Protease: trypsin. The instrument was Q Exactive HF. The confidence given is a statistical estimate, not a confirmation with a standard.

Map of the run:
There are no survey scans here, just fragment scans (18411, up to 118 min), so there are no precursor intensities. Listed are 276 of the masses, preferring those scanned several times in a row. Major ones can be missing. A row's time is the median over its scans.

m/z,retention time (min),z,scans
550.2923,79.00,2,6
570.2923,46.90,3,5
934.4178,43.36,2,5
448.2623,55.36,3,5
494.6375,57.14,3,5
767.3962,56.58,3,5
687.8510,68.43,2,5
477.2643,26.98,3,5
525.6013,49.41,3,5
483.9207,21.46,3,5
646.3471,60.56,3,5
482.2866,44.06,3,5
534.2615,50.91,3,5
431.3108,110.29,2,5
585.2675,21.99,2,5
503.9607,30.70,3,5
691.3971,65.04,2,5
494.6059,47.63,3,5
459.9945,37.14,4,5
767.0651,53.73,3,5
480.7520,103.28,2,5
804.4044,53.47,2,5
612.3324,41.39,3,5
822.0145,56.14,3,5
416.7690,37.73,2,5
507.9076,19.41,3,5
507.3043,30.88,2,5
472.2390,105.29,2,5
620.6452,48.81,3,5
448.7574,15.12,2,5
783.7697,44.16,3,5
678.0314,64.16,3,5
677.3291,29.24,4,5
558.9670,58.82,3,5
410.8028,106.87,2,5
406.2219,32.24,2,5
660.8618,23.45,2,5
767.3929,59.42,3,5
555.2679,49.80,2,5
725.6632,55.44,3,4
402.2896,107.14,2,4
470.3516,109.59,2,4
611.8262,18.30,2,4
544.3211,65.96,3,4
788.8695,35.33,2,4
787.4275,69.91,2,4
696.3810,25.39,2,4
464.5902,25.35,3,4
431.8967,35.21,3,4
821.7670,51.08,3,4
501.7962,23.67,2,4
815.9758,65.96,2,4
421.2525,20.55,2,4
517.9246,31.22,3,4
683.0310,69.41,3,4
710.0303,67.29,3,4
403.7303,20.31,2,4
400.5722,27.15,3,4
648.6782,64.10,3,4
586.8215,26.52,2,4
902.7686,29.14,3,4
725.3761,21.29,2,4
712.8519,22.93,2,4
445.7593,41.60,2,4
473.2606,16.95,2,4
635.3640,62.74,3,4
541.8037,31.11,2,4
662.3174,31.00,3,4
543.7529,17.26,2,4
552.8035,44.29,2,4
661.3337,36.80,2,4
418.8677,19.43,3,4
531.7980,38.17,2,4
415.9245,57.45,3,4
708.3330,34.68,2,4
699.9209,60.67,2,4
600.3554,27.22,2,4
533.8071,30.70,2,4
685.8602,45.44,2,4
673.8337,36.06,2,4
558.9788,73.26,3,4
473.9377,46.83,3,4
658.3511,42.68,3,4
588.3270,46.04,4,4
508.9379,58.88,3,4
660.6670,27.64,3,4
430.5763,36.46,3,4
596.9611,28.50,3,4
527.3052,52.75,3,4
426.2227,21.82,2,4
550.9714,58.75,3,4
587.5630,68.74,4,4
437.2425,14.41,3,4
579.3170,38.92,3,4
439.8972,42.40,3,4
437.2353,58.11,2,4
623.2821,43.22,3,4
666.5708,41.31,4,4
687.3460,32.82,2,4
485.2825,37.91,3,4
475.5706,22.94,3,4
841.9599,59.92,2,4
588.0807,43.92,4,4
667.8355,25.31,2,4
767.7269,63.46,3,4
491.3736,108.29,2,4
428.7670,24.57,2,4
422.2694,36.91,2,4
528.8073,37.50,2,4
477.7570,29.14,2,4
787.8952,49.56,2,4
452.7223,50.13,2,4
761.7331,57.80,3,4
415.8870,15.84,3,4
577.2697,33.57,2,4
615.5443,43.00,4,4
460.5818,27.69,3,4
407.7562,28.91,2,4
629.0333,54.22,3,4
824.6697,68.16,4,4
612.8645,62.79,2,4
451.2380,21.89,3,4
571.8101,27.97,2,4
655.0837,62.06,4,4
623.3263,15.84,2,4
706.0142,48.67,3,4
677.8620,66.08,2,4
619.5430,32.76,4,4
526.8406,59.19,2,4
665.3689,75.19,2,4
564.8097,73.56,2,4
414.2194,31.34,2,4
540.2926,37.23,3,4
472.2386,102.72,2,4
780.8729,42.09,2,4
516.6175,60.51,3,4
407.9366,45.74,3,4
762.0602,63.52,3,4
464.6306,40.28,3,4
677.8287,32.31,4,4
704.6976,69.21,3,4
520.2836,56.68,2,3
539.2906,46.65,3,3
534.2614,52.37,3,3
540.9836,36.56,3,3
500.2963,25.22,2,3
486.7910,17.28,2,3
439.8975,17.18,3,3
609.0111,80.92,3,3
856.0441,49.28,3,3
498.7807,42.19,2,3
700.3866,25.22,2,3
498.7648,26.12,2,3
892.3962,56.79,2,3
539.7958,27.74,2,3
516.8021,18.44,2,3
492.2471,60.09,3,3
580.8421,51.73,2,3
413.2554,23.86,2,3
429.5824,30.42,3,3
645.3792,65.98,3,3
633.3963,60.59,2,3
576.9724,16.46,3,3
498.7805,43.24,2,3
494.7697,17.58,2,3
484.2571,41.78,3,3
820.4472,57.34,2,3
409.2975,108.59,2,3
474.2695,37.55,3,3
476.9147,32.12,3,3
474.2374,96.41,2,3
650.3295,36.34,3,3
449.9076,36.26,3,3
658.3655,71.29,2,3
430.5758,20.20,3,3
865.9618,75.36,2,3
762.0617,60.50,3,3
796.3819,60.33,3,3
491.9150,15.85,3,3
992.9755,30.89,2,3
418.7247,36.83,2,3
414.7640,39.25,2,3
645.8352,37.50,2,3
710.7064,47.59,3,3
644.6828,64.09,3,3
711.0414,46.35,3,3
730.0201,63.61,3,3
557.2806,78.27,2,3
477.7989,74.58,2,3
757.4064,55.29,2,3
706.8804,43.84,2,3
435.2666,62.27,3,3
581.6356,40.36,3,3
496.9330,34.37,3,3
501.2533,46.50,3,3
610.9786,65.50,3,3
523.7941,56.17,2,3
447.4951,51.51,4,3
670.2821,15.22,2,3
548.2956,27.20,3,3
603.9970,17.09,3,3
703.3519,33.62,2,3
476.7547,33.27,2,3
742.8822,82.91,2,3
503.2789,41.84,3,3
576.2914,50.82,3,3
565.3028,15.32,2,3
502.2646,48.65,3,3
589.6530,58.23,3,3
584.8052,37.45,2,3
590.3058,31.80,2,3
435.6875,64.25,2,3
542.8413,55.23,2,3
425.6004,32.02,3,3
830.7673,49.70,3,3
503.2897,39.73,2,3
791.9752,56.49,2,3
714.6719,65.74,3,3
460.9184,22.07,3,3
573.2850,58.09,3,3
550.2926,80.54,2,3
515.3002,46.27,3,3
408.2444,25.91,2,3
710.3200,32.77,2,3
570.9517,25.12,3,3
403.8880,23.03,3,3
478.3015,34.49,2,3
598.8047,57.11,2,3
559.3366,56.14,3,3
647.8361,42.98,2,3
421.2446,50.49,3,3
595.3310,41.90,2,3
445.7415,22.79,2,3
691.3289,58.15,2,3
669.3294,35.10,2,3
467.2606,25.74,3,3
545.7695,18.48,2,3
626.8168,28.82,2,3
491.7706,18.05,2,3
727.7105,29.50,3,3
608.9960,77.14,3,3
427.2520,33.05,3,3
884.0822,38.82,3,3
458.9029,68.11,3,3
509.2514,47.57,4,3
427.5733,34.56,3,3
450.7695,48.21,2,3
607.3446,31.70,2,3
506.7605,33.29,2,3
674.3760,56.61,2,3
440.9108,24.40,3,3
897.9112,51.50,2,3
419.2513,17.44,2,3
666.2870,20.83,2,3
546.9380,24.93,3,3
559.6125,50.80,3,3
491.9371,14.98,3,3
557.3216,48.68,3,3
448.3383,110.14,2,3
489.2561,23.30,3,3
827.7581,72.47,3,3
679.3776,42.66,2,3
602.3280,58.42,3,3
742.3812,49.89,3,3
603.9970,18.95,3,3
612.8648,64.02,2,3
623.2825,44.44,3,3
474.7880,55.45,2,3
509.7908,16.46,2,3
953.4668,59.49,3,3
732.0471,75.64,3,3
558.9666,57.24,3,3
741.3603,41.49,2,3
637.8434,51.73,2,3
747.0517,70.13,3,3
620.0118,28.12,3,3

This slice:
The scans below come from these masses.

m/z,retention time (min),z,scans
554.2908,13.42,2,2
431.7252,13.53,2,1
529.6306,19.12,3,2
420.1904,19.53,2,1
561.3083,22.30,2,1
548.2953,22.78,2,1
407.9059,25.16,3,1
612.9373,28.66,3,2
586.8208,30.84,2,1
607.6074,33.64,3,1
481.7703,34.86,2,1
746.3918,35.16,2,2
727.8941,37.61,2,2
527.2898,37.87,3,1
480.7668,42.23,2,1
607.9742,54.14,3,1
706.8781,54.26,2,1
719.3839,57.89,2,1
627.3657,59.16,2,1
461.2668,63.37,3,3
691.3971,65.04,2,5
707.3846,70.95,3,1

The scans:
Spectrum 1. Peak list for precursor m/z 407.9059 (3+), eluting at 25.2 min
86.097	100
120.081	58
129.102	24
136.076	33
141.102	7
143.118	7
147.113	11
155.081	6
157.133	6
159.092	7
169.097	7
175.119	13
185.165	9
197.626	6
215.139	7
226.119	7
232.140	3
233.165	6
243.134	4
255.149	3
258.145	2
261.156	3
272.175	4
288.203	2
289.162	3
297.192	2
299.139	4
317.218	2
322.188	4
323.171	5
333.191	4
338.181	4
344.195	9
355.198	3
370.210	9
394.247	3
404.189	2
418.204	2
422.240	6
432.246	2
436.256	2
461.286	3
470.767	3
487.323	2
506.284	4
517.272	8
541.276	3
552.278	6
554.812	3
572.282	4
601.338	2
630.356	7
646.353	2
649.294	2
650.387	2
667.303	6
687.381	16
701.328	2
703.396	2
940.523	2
Ranked matches:
- IPAGPVPEKWK [0.99]
Marked peaks: y1 +K 147.113 | y2 +W 333.191 | y3 +K 461.286 | y5 +PE 687.381 | y5++ 344.195 | y8 +GPV 940.523 | y8++ 470.767 | y9++ +A 506.284 | y10++ +P 554.812 | y10+++ 370.210 | b5 436.256 | y1-H2O 129.102 | int(PAG) 226.119 | int(PAGP) 323.171 | int(PEK) 355.198 | int(PAGPV) 422.240 | int(PEKW) 541.276 | imm. L/I 86.097 | imm. W 159.092

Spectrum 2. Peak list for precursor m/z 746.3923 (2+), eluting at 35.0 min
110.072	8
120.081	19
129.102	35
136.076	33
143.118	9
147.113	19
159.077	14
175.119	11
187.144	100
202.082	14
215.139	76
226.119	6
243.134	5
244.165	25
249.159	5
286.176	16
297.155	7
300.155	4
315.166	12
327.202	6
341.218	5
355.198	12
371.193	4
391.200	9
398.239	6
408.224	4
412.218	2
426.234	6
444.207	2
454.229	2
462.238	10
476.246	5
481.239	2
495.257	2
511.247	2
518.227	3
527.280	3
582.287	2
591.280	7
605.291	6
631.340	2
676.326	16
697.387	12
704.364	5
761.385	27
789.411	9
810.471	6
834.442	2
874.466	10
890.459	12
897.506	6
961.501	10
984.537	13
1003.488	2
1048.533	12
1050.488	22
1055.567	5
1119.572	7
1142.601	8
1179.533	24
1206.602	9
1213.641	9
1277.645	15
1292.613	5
Ranked matches:
- TLASASSLGLEAM[Oxidation]PK [0.99]
Marked peaks: y1 +K 147.113 | y2 +P 244.165 | y3 +M[Oxidation] 391.200 | y4 +A 462.238 | y5 +E 591.280 | y6 +L 704.364 | y7 +G 761.385 | y8 +L 874.466 | y9 +S 961.501 | y10 +S 1048.533 | y11 +A 1119.572 | y12 +S 1206.602 | y13 +A 1277.645 | b2 +TL 215.139 | b3 +A 286.176 | y1-H2O 129.102 | y3-CH4SO 327.202 | y4-CH4SO 398.239 | y5-CH4SO 527.280 | y7-CH4SO 697.387 | y8-CH4SO 810.471 | y9-CH4SO 897.506 | y10-CH4SO 984.537 | y11-CH4SO 1055.567 | y12-CH4SO 1142.601 | y13-CH4SO 1213.641 | b4-H2O 355.198 | b5-H2O 426.234 | a2 187.144 | int(AS) 159.077 | int(LE) 243.134 | int(GLE) 300.155 | int(GLEA) 371.193
Probably co-isolated: NSLEC[Carbamidomethyl]TLAETEAR [z=2] - y1 175.119 | b2 202.082 | b3 315.166 | b4 444.207 | y4 476.246 | y5 605.291 | y6 676.326 | y7 789.411 | y8 890.459 | y9 1050.488 | y10 1179.533 | y11 1292.613

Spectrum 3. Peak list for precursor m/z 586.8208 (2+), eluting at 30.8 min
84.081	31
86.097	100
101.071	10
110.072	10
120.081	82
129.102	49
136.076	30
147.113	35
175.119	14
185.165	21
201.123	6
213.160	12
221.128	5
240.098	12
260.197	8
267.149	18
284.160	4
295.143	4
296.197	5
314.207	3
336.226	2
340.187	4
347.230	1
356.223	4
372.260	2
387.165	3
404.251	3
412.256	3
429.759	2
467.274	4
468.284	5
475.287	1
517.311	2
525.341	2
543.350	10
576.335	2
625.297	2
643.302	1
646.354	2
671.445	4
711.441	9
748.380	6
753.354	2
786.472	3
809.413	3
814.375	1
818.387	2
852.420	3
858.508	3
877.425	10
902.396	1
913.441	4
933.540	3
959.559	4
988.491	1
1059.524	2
Ranked matches:
- [Gln->pyro-Glu]-QQFDKPSVLK [0.99]
Marked peaks: y1 +K 147.113 | y2 +L 260.197 | y5 +PSV 543.350 | y6 +K 671.445 | y6++ 336.226 | y7 +D 786.472 | y8 +F 933.540 | y8++ 467.274 | b2 +[Gln->pyro-Glu]-QQ 240.098 | b3 +F 387.165 | b7 814.375 | b8 +V 913.441 | y1-H2O 129.102 | y5-H2O 525.341 | int(VL-CO) 185.165 | int(VL) 213.160 | int(PSV) 284.160 | int(KPSV) 412.256 | imm. K-NH3 84.081 | imm. L/I 86.097 | imm. Q 101.071 | imm. F 120.081

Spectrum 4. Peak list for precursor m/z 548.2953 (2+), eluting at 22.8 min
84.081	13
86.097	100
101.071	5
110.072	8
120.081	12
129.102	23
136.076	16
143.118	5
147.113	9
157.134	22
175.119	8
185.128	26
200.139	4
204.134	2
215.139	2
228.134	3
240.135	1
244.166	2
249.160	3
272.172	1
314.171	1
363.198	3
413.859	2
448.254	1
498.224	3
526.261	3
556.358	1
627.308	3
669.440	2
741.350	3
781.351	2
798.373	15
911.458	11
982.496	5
Ranked matches:
- IALGNTYSTR [0.99]
Marked peaks: y1 +R 175.119 | y3 +ST 363.198 | y4 +Y 526.261 | y5 +T 627.308 | y6 +N 741.350 | y7 +G 798.373 | y8 +L 911.458 | y9 +A 982.496 | b2 +IA 185.128 | y7-NH3 781.351 | a2 157.134 | imm. L/I 86.097 | imm. Y 136.076

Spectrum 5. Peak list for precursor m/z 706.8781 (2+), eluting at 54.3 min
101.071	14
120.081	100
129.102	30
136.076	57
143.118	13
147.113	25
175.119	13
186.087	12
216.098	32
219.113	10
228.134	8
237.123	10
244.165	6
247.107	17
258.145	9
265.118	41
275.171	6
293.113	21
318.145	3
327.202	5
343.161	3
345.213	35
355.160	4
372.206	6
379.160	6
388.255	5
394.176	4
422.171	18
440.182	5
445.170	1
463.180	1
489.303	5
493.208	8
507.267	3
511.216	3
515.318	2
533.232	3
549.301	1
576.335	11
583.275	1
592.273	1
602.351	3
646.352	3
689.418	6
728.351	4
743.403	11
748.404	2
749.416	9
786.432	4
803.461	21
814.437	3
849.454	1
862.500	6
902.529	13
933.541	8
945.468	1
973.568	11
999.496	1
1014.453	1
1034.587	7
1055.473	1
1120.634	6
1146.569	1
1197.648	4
Ranked matches:
- EYFAVNLSTLQK [0.99]
Marked peaks: y1 +K 147.113 | y2 +Q 275.171 | y3 +L 388.255 | y4 +T 489.303 | y5 +S 576.335 | y6 +L 689.418 | y6++ 345.213 | y7 +N 803.461 | y8 +V 902.529 | y9 +A 973.568 | y10 +F 1120.634 | b2 +EY 293.113 | b3 +F 440.182 | b4 +A 511.216 | y1-H2O 129.102 | y2-NH3 258.145 | y7-NH3 786.432 | b3-H2O 422.171 | b4-H2O 493.208 | b5-H2O 592.273 | a2 265.118 | int(FA) 219.113 | int(NL) 228.134 | int(VNL) 327.202 | imm. Q 101.071 | imm. F 120.081 | imm. Y 136.076

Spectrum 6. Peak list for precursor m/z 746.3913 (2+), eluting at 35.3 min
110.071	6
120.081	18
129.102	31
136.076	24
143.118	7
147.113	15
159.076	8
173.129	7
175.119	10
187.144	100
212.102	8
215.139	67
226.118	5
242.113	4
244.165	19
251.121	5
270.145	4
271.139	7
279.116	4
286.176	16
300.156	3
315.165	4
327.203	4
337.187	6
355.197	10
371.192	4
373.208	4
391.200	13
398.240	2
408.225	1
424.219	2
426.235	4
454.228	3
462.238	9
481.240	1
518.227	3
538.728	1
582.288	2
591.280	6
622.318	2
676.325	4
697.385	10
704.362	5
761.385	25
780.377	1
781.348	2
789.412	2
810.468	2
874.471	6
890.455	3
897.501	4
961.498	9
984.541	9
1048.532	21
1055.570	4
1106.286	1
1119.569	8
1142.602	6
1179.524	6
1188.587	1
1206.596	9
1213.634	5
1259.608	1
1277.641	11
The same precursor as scan 2 and at about the same time. Shared peaks include that scan's y6, y7, y8, y9, y10, y11, y12 and y13.
Ranked matches:
- TLASASSLGLEAM[Oxidation]PK [0.99]
Marked peaks: y1 +K 147.113 | y2 +P 244.165 | y3 +M[Oxidation] 391.200 | y4 +A 462.238 | y5 +E 591.280 | y6 +L 704.362 | y7 +G 761.385 | y8 +L 874.471 | y9 +S 961.498 | y10 +S 1048.532 | y11 +A 1119.569 | y12 +S 1206.596 | y13 +A 1277.641 | b2 +TL 215.139 | b3 +A 286.176 | b4 +S 373.208 | y1-H2O 129.102 | y3-CH4SO 327.203 | y4-CH4SO 398.240 | y7-CH4SO 697.385 | y8-CH4SO 810.468 | y9-CH4SO 897.501 | y10-CH4SO 984.541 | y11-CH4SO 1055.570 | y12-CH4SO 1142.602 | y12-H2O 1188.587 | y13-CH4SO 1213.634 | b4-H2O 355.197 | b5-H2O 426.235 | a2 187.144 | int(AS) 159.076 | int(GLE) 300.156 | int(GLEA) 371.192
Probably co-isolated: NSLEC[Carbamidomethyl]TLAETEAR [z=2] - y1 175.119 | b3 315.165 | y6 676.325 | y7 789.412 | y8 890.455 | y10 1179.524

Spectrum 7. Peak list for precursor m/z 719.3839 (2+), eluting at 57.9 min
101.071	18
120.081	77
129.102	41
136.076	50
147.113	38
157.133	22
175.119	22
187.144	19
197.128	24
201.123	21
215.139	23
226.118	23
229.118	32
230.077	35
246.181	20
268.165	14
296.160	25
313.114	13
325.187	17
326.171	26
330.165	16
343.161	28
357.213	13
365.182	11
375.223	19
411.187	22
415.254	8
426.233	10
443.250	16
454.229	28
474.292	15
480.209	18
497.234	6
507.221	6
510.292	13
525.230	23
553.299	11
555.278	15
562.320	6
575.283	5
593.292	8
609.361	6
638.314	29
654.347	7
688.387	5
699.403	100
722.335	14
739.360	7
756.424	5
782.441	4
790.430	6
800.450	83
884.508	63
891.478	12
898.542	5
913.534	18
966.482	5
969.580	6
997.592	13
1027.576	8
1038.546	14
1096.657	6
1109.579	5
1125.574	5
Ranked matches:
- [Gln->pyro-Glu]-QALDNITPQVEVK [0.99]
Marked peaks: y1 +K 147.113 | y2 +V 246.181 | y3 +E 375.223 | y4 +V 474.292 | y6 +PQ 699.403 | y7 +T 800.450 | y8 +I 913.534 | y9 +N 1027.576 | b3 +[Gln->pyro-Glu]-QAL 296.160 | b4 +D 411.187 | b5 +N 525.230 | b6 +I 638.314 | b7 +T 739.360 | y1-H2O 129.102 | y3-H2O 357.213 | y7-H2O 782.441 | y10-NH3 1125.574 | b5-H2O 507.221 | b7-NH3 722.335 | a3 268.165 | a5 497.234 | int(PQV) 325.187 | int(LDN) 343.161 | int(NITP) 426.233 | int(PQVE) 454.229 | int(PQVEV) 553.299 | imm. Q 101.071

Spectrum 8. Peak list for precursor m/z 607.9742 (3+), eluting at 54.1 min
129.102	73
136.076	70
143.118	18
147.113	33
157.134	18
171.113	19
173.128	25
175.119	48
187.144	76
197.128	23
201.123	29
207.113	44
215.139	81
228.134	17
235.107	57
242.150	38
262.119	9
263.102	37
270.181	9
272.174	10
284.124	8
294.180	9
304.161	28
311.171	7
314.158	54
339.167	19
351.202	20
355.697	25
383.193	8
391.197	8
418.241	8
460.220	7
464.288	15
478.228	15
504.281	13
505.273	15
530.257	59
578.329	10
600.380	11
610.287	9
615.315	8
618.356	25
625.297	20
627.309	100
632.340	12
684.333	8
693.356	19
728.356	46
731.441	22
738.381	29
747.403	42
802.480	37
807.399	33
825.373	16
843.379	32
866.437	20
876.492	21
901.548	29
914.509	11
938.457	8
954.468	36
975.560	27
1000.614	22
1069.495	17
Ranked matches:
- SFKDFLQLDTPPEER [0.99]
Marked peaks: y1 +R 175.119 | y2 +E 304.161 | y4 +PE 530.257 | y5 +P 627.309 | y5++ 314.158 | y6 +T 728.356 | y7 +D 843.379 | b2 +SF 235.107 | b4 +KD 478.228 | b5 +F 625.297 | b6 +L 738.381 | b7 +Q 866.437 | y5-NH3 610.287 | y7-H2O 825.373 | y8-H2O 938.457 | b4-H2O 460.220 | a2 207.113 | int(FKD) 391.197 | int(KDFL) 504.281

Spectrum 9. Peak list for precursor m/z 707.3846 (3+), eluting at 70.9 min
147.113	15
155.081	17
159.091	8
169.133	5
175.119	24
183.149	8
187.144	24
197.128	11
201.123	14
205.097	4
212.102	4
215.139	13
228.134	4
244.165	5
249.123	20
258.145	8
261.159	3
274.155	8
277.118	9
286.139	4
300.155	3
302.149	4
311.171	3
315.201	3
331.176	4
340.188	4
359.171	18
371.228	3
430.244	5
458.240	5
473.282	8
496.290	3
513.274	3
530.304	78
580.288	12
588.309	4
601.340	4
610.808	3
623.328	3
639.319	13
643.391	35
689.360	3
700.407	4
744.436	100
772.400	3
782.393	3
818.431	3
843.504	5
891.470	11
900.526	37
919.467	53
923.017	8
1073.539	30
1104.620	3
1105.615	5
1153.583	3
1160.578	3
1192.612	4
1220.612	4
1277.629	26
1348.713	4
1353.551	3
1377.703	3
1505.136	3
Ranked matches:
- FEFRPLEPGFGVTIGNALR [0.99]
Marked peaks: y1 +R 175.119 | y4 +NAL 473.282 | y5 +G 530.304 | y6 +I 643.391 | y7 +T 744.436 | y8 +V 843.504 | y9 +G 900.526 | y11 +GF 1104.620 | y12++ +P 601.340 | b2 +FE 277.118 | b4 +FR 580.288 | b7 +PLE 919.467 | b9 +PG 1073.539 | b10 +F 1220.612 | b10++ 610.808 | b11 +G 1277.629 | b11++ 639.319 | y5-NH3 513.274 | a2 249.123 | a7 891.470 | a10 1192.612 | int(PG) 155.081 | int(TI-CO) 187.144 | int(TI-H2O) 197.128 | int(VT) 201.123 | int(GF) 205.097 | int(TI) 215.139 | int(GVT) 258.145 | int(PGF) 302.149 | int(PLE) 340.188 | int(PGFG) 359.171 | int(GVTI) 371.228 | int(PGFGV) 458.240 | int(RPLE) 496.290

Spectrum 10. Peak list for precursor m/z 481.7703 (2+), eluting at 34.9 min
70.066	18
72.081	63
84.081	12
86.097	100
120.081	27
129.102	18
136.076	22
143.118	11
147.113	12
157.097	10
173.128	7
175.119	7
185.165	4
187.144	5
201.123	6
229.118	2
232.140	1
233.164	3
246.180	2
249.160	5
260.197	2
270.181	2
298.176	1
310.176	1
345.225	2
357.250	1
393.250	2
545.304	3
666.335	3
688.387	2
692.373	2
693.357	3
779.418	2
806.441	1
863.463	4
Ranked matches:
- VGLDNAFVK [0.99]
Marked peaks: y1 +K 147.113 | y2 +V 246.180 | y3 +F 393.250 | y6 +DNA 693.357 | y7 +L 806.441 | y8 +G 863.463 | b2 +VG 157.097 | b3 +L 270.181 | a2 129.102 | int(LD-CO) 201.123 | int(LD) 229.118 | imm. V 72.081 | imm. K-NH3 84.081 | imm. L/I 86.097 | imm. F 120.081

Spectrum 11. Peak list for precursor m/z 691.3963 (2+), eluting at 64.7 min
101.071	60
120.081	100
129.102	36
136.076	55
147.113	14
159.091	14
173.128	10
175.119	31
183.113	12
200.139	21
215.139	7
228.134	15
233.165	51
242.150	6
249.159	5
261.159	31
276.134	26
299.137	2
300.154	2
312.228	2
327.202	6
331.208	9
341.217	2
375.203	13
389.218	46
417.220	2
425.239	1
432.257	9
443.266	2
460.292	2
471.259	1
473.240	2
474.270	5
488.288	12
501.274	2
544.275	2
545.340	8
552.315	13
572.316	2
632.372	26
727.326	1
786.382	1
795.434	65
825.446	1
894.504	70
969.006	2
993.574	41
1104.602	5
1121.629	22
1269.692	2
Ranked matches:
- IFQVVYSLTGVR [0.99]
Marked peaks: y1 +R 175.119 | y3 +GV 331.208 | y4 +T 432.257 | y5 +L 545.340 | y6 +S 632.372 | y7 +Y 795.434 | y8 +V 894.504 | y9 +V 993.574 | y10 +Q 1121.629 | b2 +IF 261.159 | b3 +Q 389.218 | b4 +V 488.288 | y10-NH3 1104.602 | y10-H2O++ 552.315 | b4-NH3 471.259 | a2 233.165 | a4 460.292 | int(QV-CO) 200.139 | int(LT) 215.139 | int(QV) 228.134 | int(FQ) 276.134 | int(QVV) 327.202 | int(FQV) 375.203 | int(FQVV) 474.270 | imm. Q 101.071 | imm. F 120.081 | imm. Y 136.076

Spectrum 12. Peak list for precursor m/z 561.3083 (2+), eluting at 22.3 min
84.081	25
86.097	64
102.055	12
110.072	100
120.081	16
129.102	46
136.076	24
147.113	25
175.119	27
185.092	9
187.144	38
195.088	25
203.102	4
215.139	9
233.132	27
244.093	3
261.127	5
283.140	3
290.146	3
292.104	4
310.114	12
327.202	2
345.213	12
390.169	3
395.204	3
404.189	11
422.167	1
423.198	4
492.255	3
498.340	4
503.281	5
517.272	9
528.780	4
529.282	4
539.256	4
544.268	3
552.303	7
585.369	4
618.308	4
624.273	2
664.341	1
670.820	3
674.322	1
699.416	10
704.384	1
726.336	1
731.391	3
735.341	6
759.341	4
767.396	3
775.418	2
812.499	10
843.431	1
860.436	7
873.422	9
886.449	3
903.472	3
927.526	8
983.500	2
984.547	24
Ranked matches:
- HGDINSPLLR [0.99]
Marked peaks: y1 +R 175.119 | y4 +PLL 498.340 | y5 +S 585.369 | y6 +N 699.416 | y7 +I 812.499 | y8 +D 927.526 | y9 +G 984.547 | b2 +HG 195.088 | b3 +D 310.114 | b4 +I 423.198 | b6 +NS 624.273 | b3-H2O 292.104 | a4 395.204 | p-H2O++ 552.303 | int(SP) 185.092 | imm. L/I 86.097 | imm. H 110.072

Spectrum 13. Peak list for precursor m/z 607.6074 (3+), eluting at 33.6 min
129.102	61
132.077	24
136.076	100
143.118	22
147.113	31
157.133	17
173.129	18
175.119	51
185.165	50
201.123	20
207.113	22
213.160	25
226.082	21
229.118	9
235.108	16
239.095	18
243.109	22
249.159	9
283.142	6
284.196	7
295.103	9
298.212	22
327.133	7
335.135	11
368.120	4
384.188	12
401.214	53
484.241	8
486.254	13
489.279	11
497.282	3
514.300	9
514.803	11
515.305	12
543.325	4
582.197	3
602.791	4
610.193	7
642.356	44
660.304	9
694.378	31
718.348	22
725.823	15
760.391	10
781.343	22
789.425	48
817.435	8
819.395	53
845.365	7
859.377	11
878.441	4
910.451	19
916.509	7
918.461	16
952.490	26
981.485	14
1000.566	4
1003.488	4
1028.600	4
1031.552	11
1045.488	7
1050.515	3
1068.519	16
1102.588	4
Ranked matches:
- NQQMDDHYFGAIPER [0.99]
Marked peaks: y1 +R 175.119 | y3 +PE 401.214 | y4 +I 514.300 | y6 +GA 642.356 | y7 +F 789.425 | y8 +Y 952.490 | y10++ +DH 602.791 | y11++ +D 660.304 | y12++ +M 725.823 | b2 +NQ 243.109 | y3-NH3 384.188 | y13-NH3++ 781.343 | y14-NH3++ 845.365 | b2-NH3 226.082 | int(DDH) 368.120 | imm. Y 136.076

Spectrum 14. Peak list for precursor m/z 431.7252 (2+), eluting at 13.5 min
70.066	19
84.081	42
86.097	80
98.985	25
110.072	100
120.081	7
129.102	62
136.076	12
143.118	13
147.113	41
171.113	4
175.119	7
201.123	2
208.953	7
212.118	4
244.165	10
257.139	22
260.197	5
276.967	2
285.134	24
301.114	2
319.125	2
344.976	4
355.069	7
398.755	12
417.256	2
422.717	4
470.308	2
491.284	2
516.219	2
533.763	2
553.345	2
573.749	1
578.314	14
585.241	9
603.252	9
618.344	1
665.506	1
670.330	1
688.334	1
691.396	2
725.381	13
Ranked matches:
- HFSSGSIK [0.99]
Marked peaks: y1 +K 147.113 | y2 +I 260.197 | y5 +SGS 491.284 | y6 +S 578.314 | y7 +F 725.381 | b2 +HF 285.134 | b5 +SSG 516.219 | b6 +S 603.252 | y1-H2O 129.102 | b6-H2O 585.241 | a2 257.139 | p-H2O++ 422.717 | int(SI) 201.123 | int(SSGS) 319.125 | imm. K-NH3 84.081 | imm. L/I 86.097 | imm. H 110.072 | imm. F 120.081

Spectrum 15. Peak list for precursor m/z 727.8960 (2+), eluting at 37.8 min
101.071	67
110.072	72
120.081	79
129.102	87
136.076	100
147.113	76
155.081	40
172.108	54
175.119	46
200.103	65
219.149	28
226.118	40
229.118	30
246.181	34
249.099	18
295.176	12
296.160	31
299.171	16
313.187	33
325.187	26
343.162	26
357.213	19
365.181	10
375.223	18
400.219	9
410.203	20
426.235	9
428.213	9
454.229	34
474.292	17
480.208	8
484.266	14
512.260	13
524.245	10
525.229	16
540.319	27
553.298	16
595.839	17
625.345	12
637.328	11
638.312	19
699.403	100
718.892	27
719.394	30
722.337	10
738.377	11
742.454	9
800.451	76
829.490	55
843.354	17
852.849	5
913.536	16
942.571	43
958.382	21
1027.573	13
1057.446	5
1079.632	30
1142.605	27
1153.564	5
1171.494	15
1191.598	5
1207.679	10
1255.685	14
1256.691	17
Relative to scan 7, the neutral mass is about 17.02 Da heavier. Shared peaks include that scan's y1, y2, y3, y4, y6, y7, y8 and y9. Shifted by that mass: scan 7's b3 to 313.187, b4 to 428.213.
Ranked matches:
- QALDNITPQVEVK [0.99]
Marked peaks: y1 +K 147.113 | y2 +V 246.181 | y3 +E 375.223 | y4 +V 474.292 | y6 +PQ 699.403 | y7 +T 800.451 | y8 +I 913.536 | y9 +N 1027.573 | y10 +D 1142.605 | y11 +L 1255.685 | b2 +QA 200.103 | b3 +L 313.187 | b4 +D 428.213 | y1-H2O 129.102 | y3-H2O 357.213 | b3-H2O 295.176 | b3-NH3 296.160 | b4-H2O 410.203 | b5-H2O 524.245 | b5-NH3 525.229 | b6-H2O 637.328 | b6-NH3 638.312 | b7-H2O 738.377 | b11-H2O 1191.598 | a1 101.071 | a2 172.108 | a4 400.219 | p-H2O++ 718.892 | int(PQ) 226.118 | int(LD) 229.118 | int(PQV) 325.187 | int(LDN) 343.162 | int(NITP) 426.235 | int(PQVE) 454.229 | int(PQVEV) 553.298 | p-H2O++ isotope 719.394 | y11 isotope 1256.691
Probably co-isolated: VFQHLSNLQVLR [z=2] - y1 175.119 | b4 512.260 | b5 625.345 | y6 742.454 | y7 829.490 | y8 942.571 | y9 1079.632

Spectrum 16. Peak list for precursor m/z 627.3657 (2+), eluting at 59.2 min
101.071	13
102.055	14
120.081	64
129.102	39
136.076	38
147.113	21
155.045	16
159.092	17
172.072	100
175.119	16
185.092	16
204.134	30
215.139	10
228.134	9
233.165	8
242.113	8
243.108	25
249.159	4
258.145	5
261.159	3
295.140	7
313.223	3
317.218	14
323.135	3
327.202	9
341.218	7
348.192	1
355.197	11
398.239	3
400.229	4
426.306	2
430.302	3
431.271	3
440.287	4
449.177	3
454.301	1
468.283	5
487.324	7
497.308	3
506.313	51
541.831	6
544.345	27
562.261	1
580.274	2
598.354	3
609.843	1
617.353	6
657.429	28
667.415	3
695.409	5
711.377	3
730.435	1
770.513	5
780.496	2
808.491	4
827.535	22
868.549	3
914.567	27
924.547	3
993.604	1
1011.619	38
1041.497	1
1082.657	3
Ranked matches:
- GNAPSGLLGGLLGK [0.99]
Marked peaks: y1 +K 147.113 | y2 +G 204.134 | y3 +L 317.218 | y4 +L 430.302 | y5 +G 487.324 | y6 +G 544.345 | y7 +L 657.429 | y8 +L 770.513 | y9 +G 827.535 | y10 +S 914.567 | y11 +P 1011.619 | y11++ 506.313 | y12 +A 1082.657 | y12++ 541.831 | b2 +GN 172.072 | b3 +A 243.108 | y1-H2O 129.102 | y11-H2O 993.604 | y11-H2O++ 497.308 | b2-NH3 155.045 | b4-NH3 323.135 | b7-NH3 580.274 | int(PS) 185.092 | int(LGG) 228.134 | int(PSG) 242.113 | int(SGL) 258.145 | int(GLLG) 341.218 | int(PSGL) 355.197 | int(PSGLL) 468.283

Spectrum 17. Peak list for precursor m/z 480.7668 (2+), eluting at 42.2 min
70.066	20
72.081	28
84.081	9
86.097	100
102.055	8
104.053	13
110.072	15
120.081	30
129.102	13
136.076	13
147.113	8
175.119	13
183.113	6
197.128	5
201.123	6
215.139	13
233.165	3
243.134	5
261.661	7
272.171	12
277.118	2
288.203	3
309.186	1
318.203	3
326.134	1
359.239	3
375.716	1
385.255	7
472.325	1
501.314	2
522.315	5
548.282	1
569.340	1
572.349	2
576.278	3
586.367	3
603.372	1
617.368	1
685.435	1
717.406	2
Ranked matches:
- [Gln->pyro-Glu]-QVDLHLPR [0.99]
Marked peaks: y1 +R 175.119 | y2 +P 272.171 | y3 +L 385.255 | y4 +H 522.315 | y4++ 261.661 | y5++ +L 318.203 | y6++ +D 375.716 | b3 +[Gln->pyro-Glu]-QVD 326.134 | b5 +LH 576.278 | a2 183.113 | a5 548.282 | imm. P 70.066 | imm. V 72.081 | imm. L/I 86.097 | imm. H 110.072

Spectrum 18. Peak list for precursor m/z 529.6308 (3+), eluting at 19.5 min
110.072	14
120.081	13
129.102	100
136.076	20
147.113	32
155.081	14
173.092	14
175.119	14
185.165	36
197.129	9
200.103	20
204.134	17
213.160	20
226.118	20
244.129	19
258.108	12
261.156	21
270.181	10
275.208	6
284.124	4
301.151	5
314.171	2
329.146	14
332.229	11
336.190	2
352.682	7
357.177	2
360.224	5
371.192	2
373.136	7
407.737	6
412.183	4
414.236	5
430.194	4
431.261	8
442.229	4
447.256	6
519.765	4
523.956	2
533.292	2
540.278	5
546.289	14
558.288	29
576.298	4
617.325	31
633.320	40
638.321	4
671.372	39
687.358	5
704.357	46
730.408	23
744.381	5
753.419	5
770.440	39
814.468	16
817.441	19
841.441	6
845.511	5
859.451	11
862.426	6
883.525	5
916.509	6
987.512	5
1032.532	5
Ranked matches:
- KNDTVIVLAGEDKGK [0.99]
Marked peaks: y1 +K 147.113 | y2 +G 204.134 | y3 +K 332.229 | y4 +D 447.256 | y5 +E 576.298 | y6 +G 633.320 | y7 +A 704.357 | y7++ 352.682 | y8 +L 817.441 | y9 +V 916.509 | b5 558.288 | b6 +I 671.372 | b6++ 336.190 | b7 +V 770.440 | b8 +L 883.525 | y1-H2O 129.102 | b2-NH3 226.118 | b5-H2O 540.278 | b7-NH3 753.419 | p-NH3+++ 523.956 | int(AGE) 258.108 | int(DKG) 301.151 | int(LAGE) 371.192 | int(AGED) 373.136 | int(NDTV) 430.194
Probably co-isolated: AGAELADAVNK [z=2] - b3 200.103 | y2 261.156 | b4 329.146 | y3 360.224 | y4 431.261 | b5 442.229 | y5 546.289 | y6 617.325 | y7 730.408 | y8 859.451 | y10 987.512

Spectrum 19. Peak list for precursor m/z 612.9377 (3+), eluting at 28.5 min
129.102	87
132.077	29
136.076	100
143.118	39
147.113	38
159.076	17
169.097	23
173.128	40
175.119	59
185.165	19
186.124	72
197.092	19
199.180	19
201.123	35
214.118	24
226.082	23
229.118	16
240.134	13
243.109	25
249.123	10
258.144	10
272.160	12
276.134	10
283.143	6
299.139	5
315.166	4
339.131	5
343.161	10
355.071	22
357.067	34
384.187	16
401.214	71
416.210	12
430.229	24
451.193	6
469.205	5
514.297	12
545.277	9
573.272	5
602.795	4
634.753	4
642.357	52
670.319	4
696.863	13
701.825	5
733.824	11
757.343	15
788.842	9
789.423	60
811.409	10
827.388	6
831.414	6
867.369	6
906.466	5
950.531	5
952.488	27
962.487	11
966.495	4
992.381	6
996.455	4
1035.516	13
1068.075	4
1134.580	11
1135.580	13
Relative to scan 13, the neutral mass is about 15.99 Da heavier. The peaks in common include scan 13's b2, y1, y3, y4, y6, y7, y8 and y10++. Moved by the same mass, divided by the ion's charge: scan 13's y12++ to 733.824.
Ranked matches:
- NQQM[Oxidation]DDHYFGAIPER [0.99]
Marked peaks: y1 +R 175.119 | y3 +PE 401.214 | y4 +I 514.297 | y6 +GA 642.357 | y7 +F 789.423 | y8 +Y 952.488 | y9++ +H 545.277 | y10++ +D 602.795 | y12++ +M[Oxidation]D 733.824 | b2 +NQ 243.109 | y3-NH3 384.187 | y12-CH4SO++ 701.825 | y13-H2O++ 788.842 | b2-NH3 226.082 | int(FGA) 276.134 | imm. Y 136.076

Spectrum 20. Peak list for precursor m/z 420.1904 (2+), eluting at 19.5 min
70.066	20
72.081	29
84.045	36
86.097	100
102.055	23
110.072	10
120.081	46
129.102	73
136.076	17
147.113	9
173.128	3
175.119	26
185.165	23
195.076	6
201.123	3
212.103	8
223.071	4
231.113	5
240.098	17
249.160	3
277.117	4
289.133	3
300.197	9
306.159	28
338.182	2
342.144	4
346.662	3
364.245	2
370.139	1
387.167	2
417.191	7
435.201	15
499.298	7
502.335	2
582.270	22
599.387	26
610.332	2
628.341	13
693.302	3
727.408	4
Ranked matches: unidentified

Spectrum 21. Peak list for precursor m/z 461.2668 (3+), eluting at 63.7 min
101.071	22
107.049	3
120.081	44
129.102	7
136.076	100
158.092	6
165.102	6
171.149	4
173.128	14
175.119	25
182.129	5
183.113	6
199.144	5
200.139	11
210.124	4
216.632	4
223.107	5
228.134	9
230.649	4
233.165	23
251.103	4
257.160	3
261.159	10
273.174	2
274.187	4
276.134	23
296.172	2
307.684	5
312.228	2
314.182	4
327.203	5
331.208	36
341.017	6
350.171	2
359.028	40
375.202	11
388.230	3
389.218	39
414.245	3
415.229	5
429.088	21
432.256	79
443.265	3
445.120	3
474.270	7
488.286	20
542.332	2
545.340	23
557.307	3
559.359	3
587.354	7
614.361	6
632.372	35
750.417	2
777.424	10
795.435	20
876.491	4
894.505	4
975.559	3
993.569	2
The same neutral mass as scan 11, in a different charge state. Shared peaks include scan 11's y1, y3, y4, y5, y6, y7, y8 and y9.
Ranked matches:
- IFQVVYSLTGVR [0.99]
Marked peaks: y1 +R 175.119 | y2 +V 274.187 | y3 +G 331.208 | y4 +T 432.256 | y4++ 216.632 | y5 +L 545.340 | y5++ 273.174 | y6 +S 632.372 | y7 +Y 795.435 | y8 +V 894.505 | y9 +V 993.569 | b2 +IF 261.159 | b3 +Q 389.218 | b4 +V 488.286 | b5 +V 587.354 | b6 +Y 750.417 | y1-NH3 158.092 | y2-NH3 257.160 | y3-NH3 314.182 | y4-H2O 414.245 | y4-NH3 415.229 | y6-H2O 614.361 | y6-H2O++ 307.684 | y7-H2O 777.424 | y8-H2O 876.491 | y9-H2O 975.559 | a2 233.165 | a5 559.359 | int(VV-CO) 171.149 | int(VV) 199.144 | int(QV-CO) 200.139 | int(YS-CO) 223.107 | int(QV) 228.134 | int(YS) 251.103 | int(FQ) 276.134 | int(QVV) 327.203 | int(VYS) 350.171 | int(FQV) 375.202 | int(FQVV) 474.270 | imm. Q 101.071 | imm. F 120.081 | imm. Y 136.076

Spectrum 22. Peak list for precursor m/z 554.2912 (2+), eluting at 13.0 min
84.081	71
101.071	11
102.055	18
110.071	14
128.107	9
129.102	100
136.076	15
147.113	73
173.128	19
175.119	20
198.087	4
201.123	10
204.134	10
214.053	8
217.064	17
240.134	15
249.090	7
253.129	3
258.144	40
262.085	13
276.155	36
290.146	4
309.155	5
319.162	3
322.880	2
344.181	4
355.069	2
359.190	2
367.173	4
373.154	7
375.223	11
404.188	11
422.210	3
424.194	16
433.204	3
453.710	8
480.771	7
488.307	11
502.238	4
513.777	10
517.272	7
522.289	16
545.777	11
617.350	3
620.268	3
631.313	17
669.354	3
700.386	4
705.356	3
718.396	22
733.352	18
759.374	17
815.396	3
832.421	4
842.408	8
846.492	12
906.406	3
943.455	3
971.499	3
Ranked matches:
- M[Oxidation]NKTELVEK [0.99]
Marked peaks: y1 +K 147.113 | y2 +E 276.155 | y3 +V 375.223 | y4 +L 488.307 | y5 +E 617.350 | y6 +T 718.396 | y7 +K 846.492 | y8++ +N 480.771 | b2 +M[Oxidation]N 262.085 | b5 +KTE 620.268 | b6 +L 733.352 | b7 +V 832.421 | y1-H2O 129.102 | y2-H2O 258.144 | y6-H2O 700.386 | b2-CH4SO 198.087 | b3-NH3 373.154 | b6-CH4SO 669.354 | b7-NH3 815.396 | b8-H2O 943.455 | a6 705.356 | p-CH4SO++ 522.289 | p-NH3++ 545.777 | int(TEL) 344.181 | int(KTE) 359.190 | imm. K-NH3 84.081 | imm. E 102.055

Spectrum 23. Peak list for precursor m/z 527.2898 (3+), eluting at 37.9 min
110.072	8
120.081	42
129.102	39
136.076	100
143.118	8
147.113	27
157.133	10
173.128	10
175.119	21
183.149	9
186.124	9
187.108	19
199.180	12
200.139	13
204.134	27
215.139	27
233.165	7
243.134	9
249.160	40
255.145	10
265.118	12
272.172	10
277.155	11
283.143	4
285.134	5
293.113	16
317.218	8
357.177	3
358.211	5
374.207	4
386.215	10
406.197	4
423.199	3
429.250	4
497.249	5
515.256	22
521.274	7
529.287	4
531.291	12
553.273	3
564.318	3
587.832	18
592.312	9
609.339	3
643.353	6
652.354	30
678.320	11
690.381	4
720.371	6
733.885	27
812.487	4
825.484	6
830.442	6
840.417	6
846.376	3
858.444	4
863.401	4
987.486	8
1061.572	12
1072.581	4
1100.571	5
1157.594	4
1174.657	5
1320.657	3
Ranked matches:
- IYEISQRPEFLGK [0.99]
Marked peaks: y1 +K 147.113 | y2 +G 204.134 | y3 +L 317.218 | y6 +PEF 690.381 | y9 +SQR 1061.572 | y9++ 531.291 | y10 +I 1174.657 | y10++ 587.832 | y11++ +E 652.354 | y12++ +Y 733.885 | b2 +IY 277.155 | b3 +E 406.197 | y1-H2O 129.102 | y2-H2O 186.124 | y2-NH3 187.108 | y11-H2O++ 643.353 | a2 249.160 | int(EI-CO) 215.139 | int(EI) 243.134 | int(YE-CO) 265.118 | int(YE) 293.113 | imm. F 120.081 | imm. Y 136.076

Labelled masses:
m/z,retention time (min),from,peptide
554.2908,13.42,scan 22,M[Oxidation]NKTELVEK
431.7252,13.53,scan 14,HFSSGSIK
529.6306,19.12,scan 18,KNDTVIVLAGEDKGK
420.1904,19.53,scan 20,unassigned
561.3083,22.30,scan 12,HGDINSPLLR
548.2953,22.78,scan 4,IALGNTYSTR
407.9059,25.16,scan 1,IPAGPVPEKWK
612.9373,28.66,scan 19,NQQM[Oxidation]DDHYFGAIPER
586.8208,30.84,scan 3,[Gln->pyro-Glu]-QQFDKPSVLK
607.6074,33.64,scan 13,NQQMDDHYFGAIPER
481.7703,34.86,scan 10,VGLDNAFVK
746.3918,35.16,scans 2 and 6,TLASASSLGLEAM[Oxidation]PK
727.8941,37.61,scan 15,QALDNITPQVEVK
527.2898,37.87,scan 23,IYEISQRPEFLGK
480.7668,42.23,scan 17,[Gln->pyro-Glu]-QVDLHLPR
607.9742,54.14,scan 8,SFKDFLQLDTPPEER
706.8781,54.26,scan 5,EYFAVNLSTLQK
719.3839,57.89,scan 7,[Gln->pyro-Glu]-QALDNITPQVEVK
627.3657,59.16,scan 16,GNAPSGLLGGLLGK
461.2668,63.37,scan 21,IFQVVYSLTGVR
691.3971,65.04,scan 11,IFQVVYSLTGVR
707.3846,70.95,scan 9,FEFRPLEPGFGVTIGNALR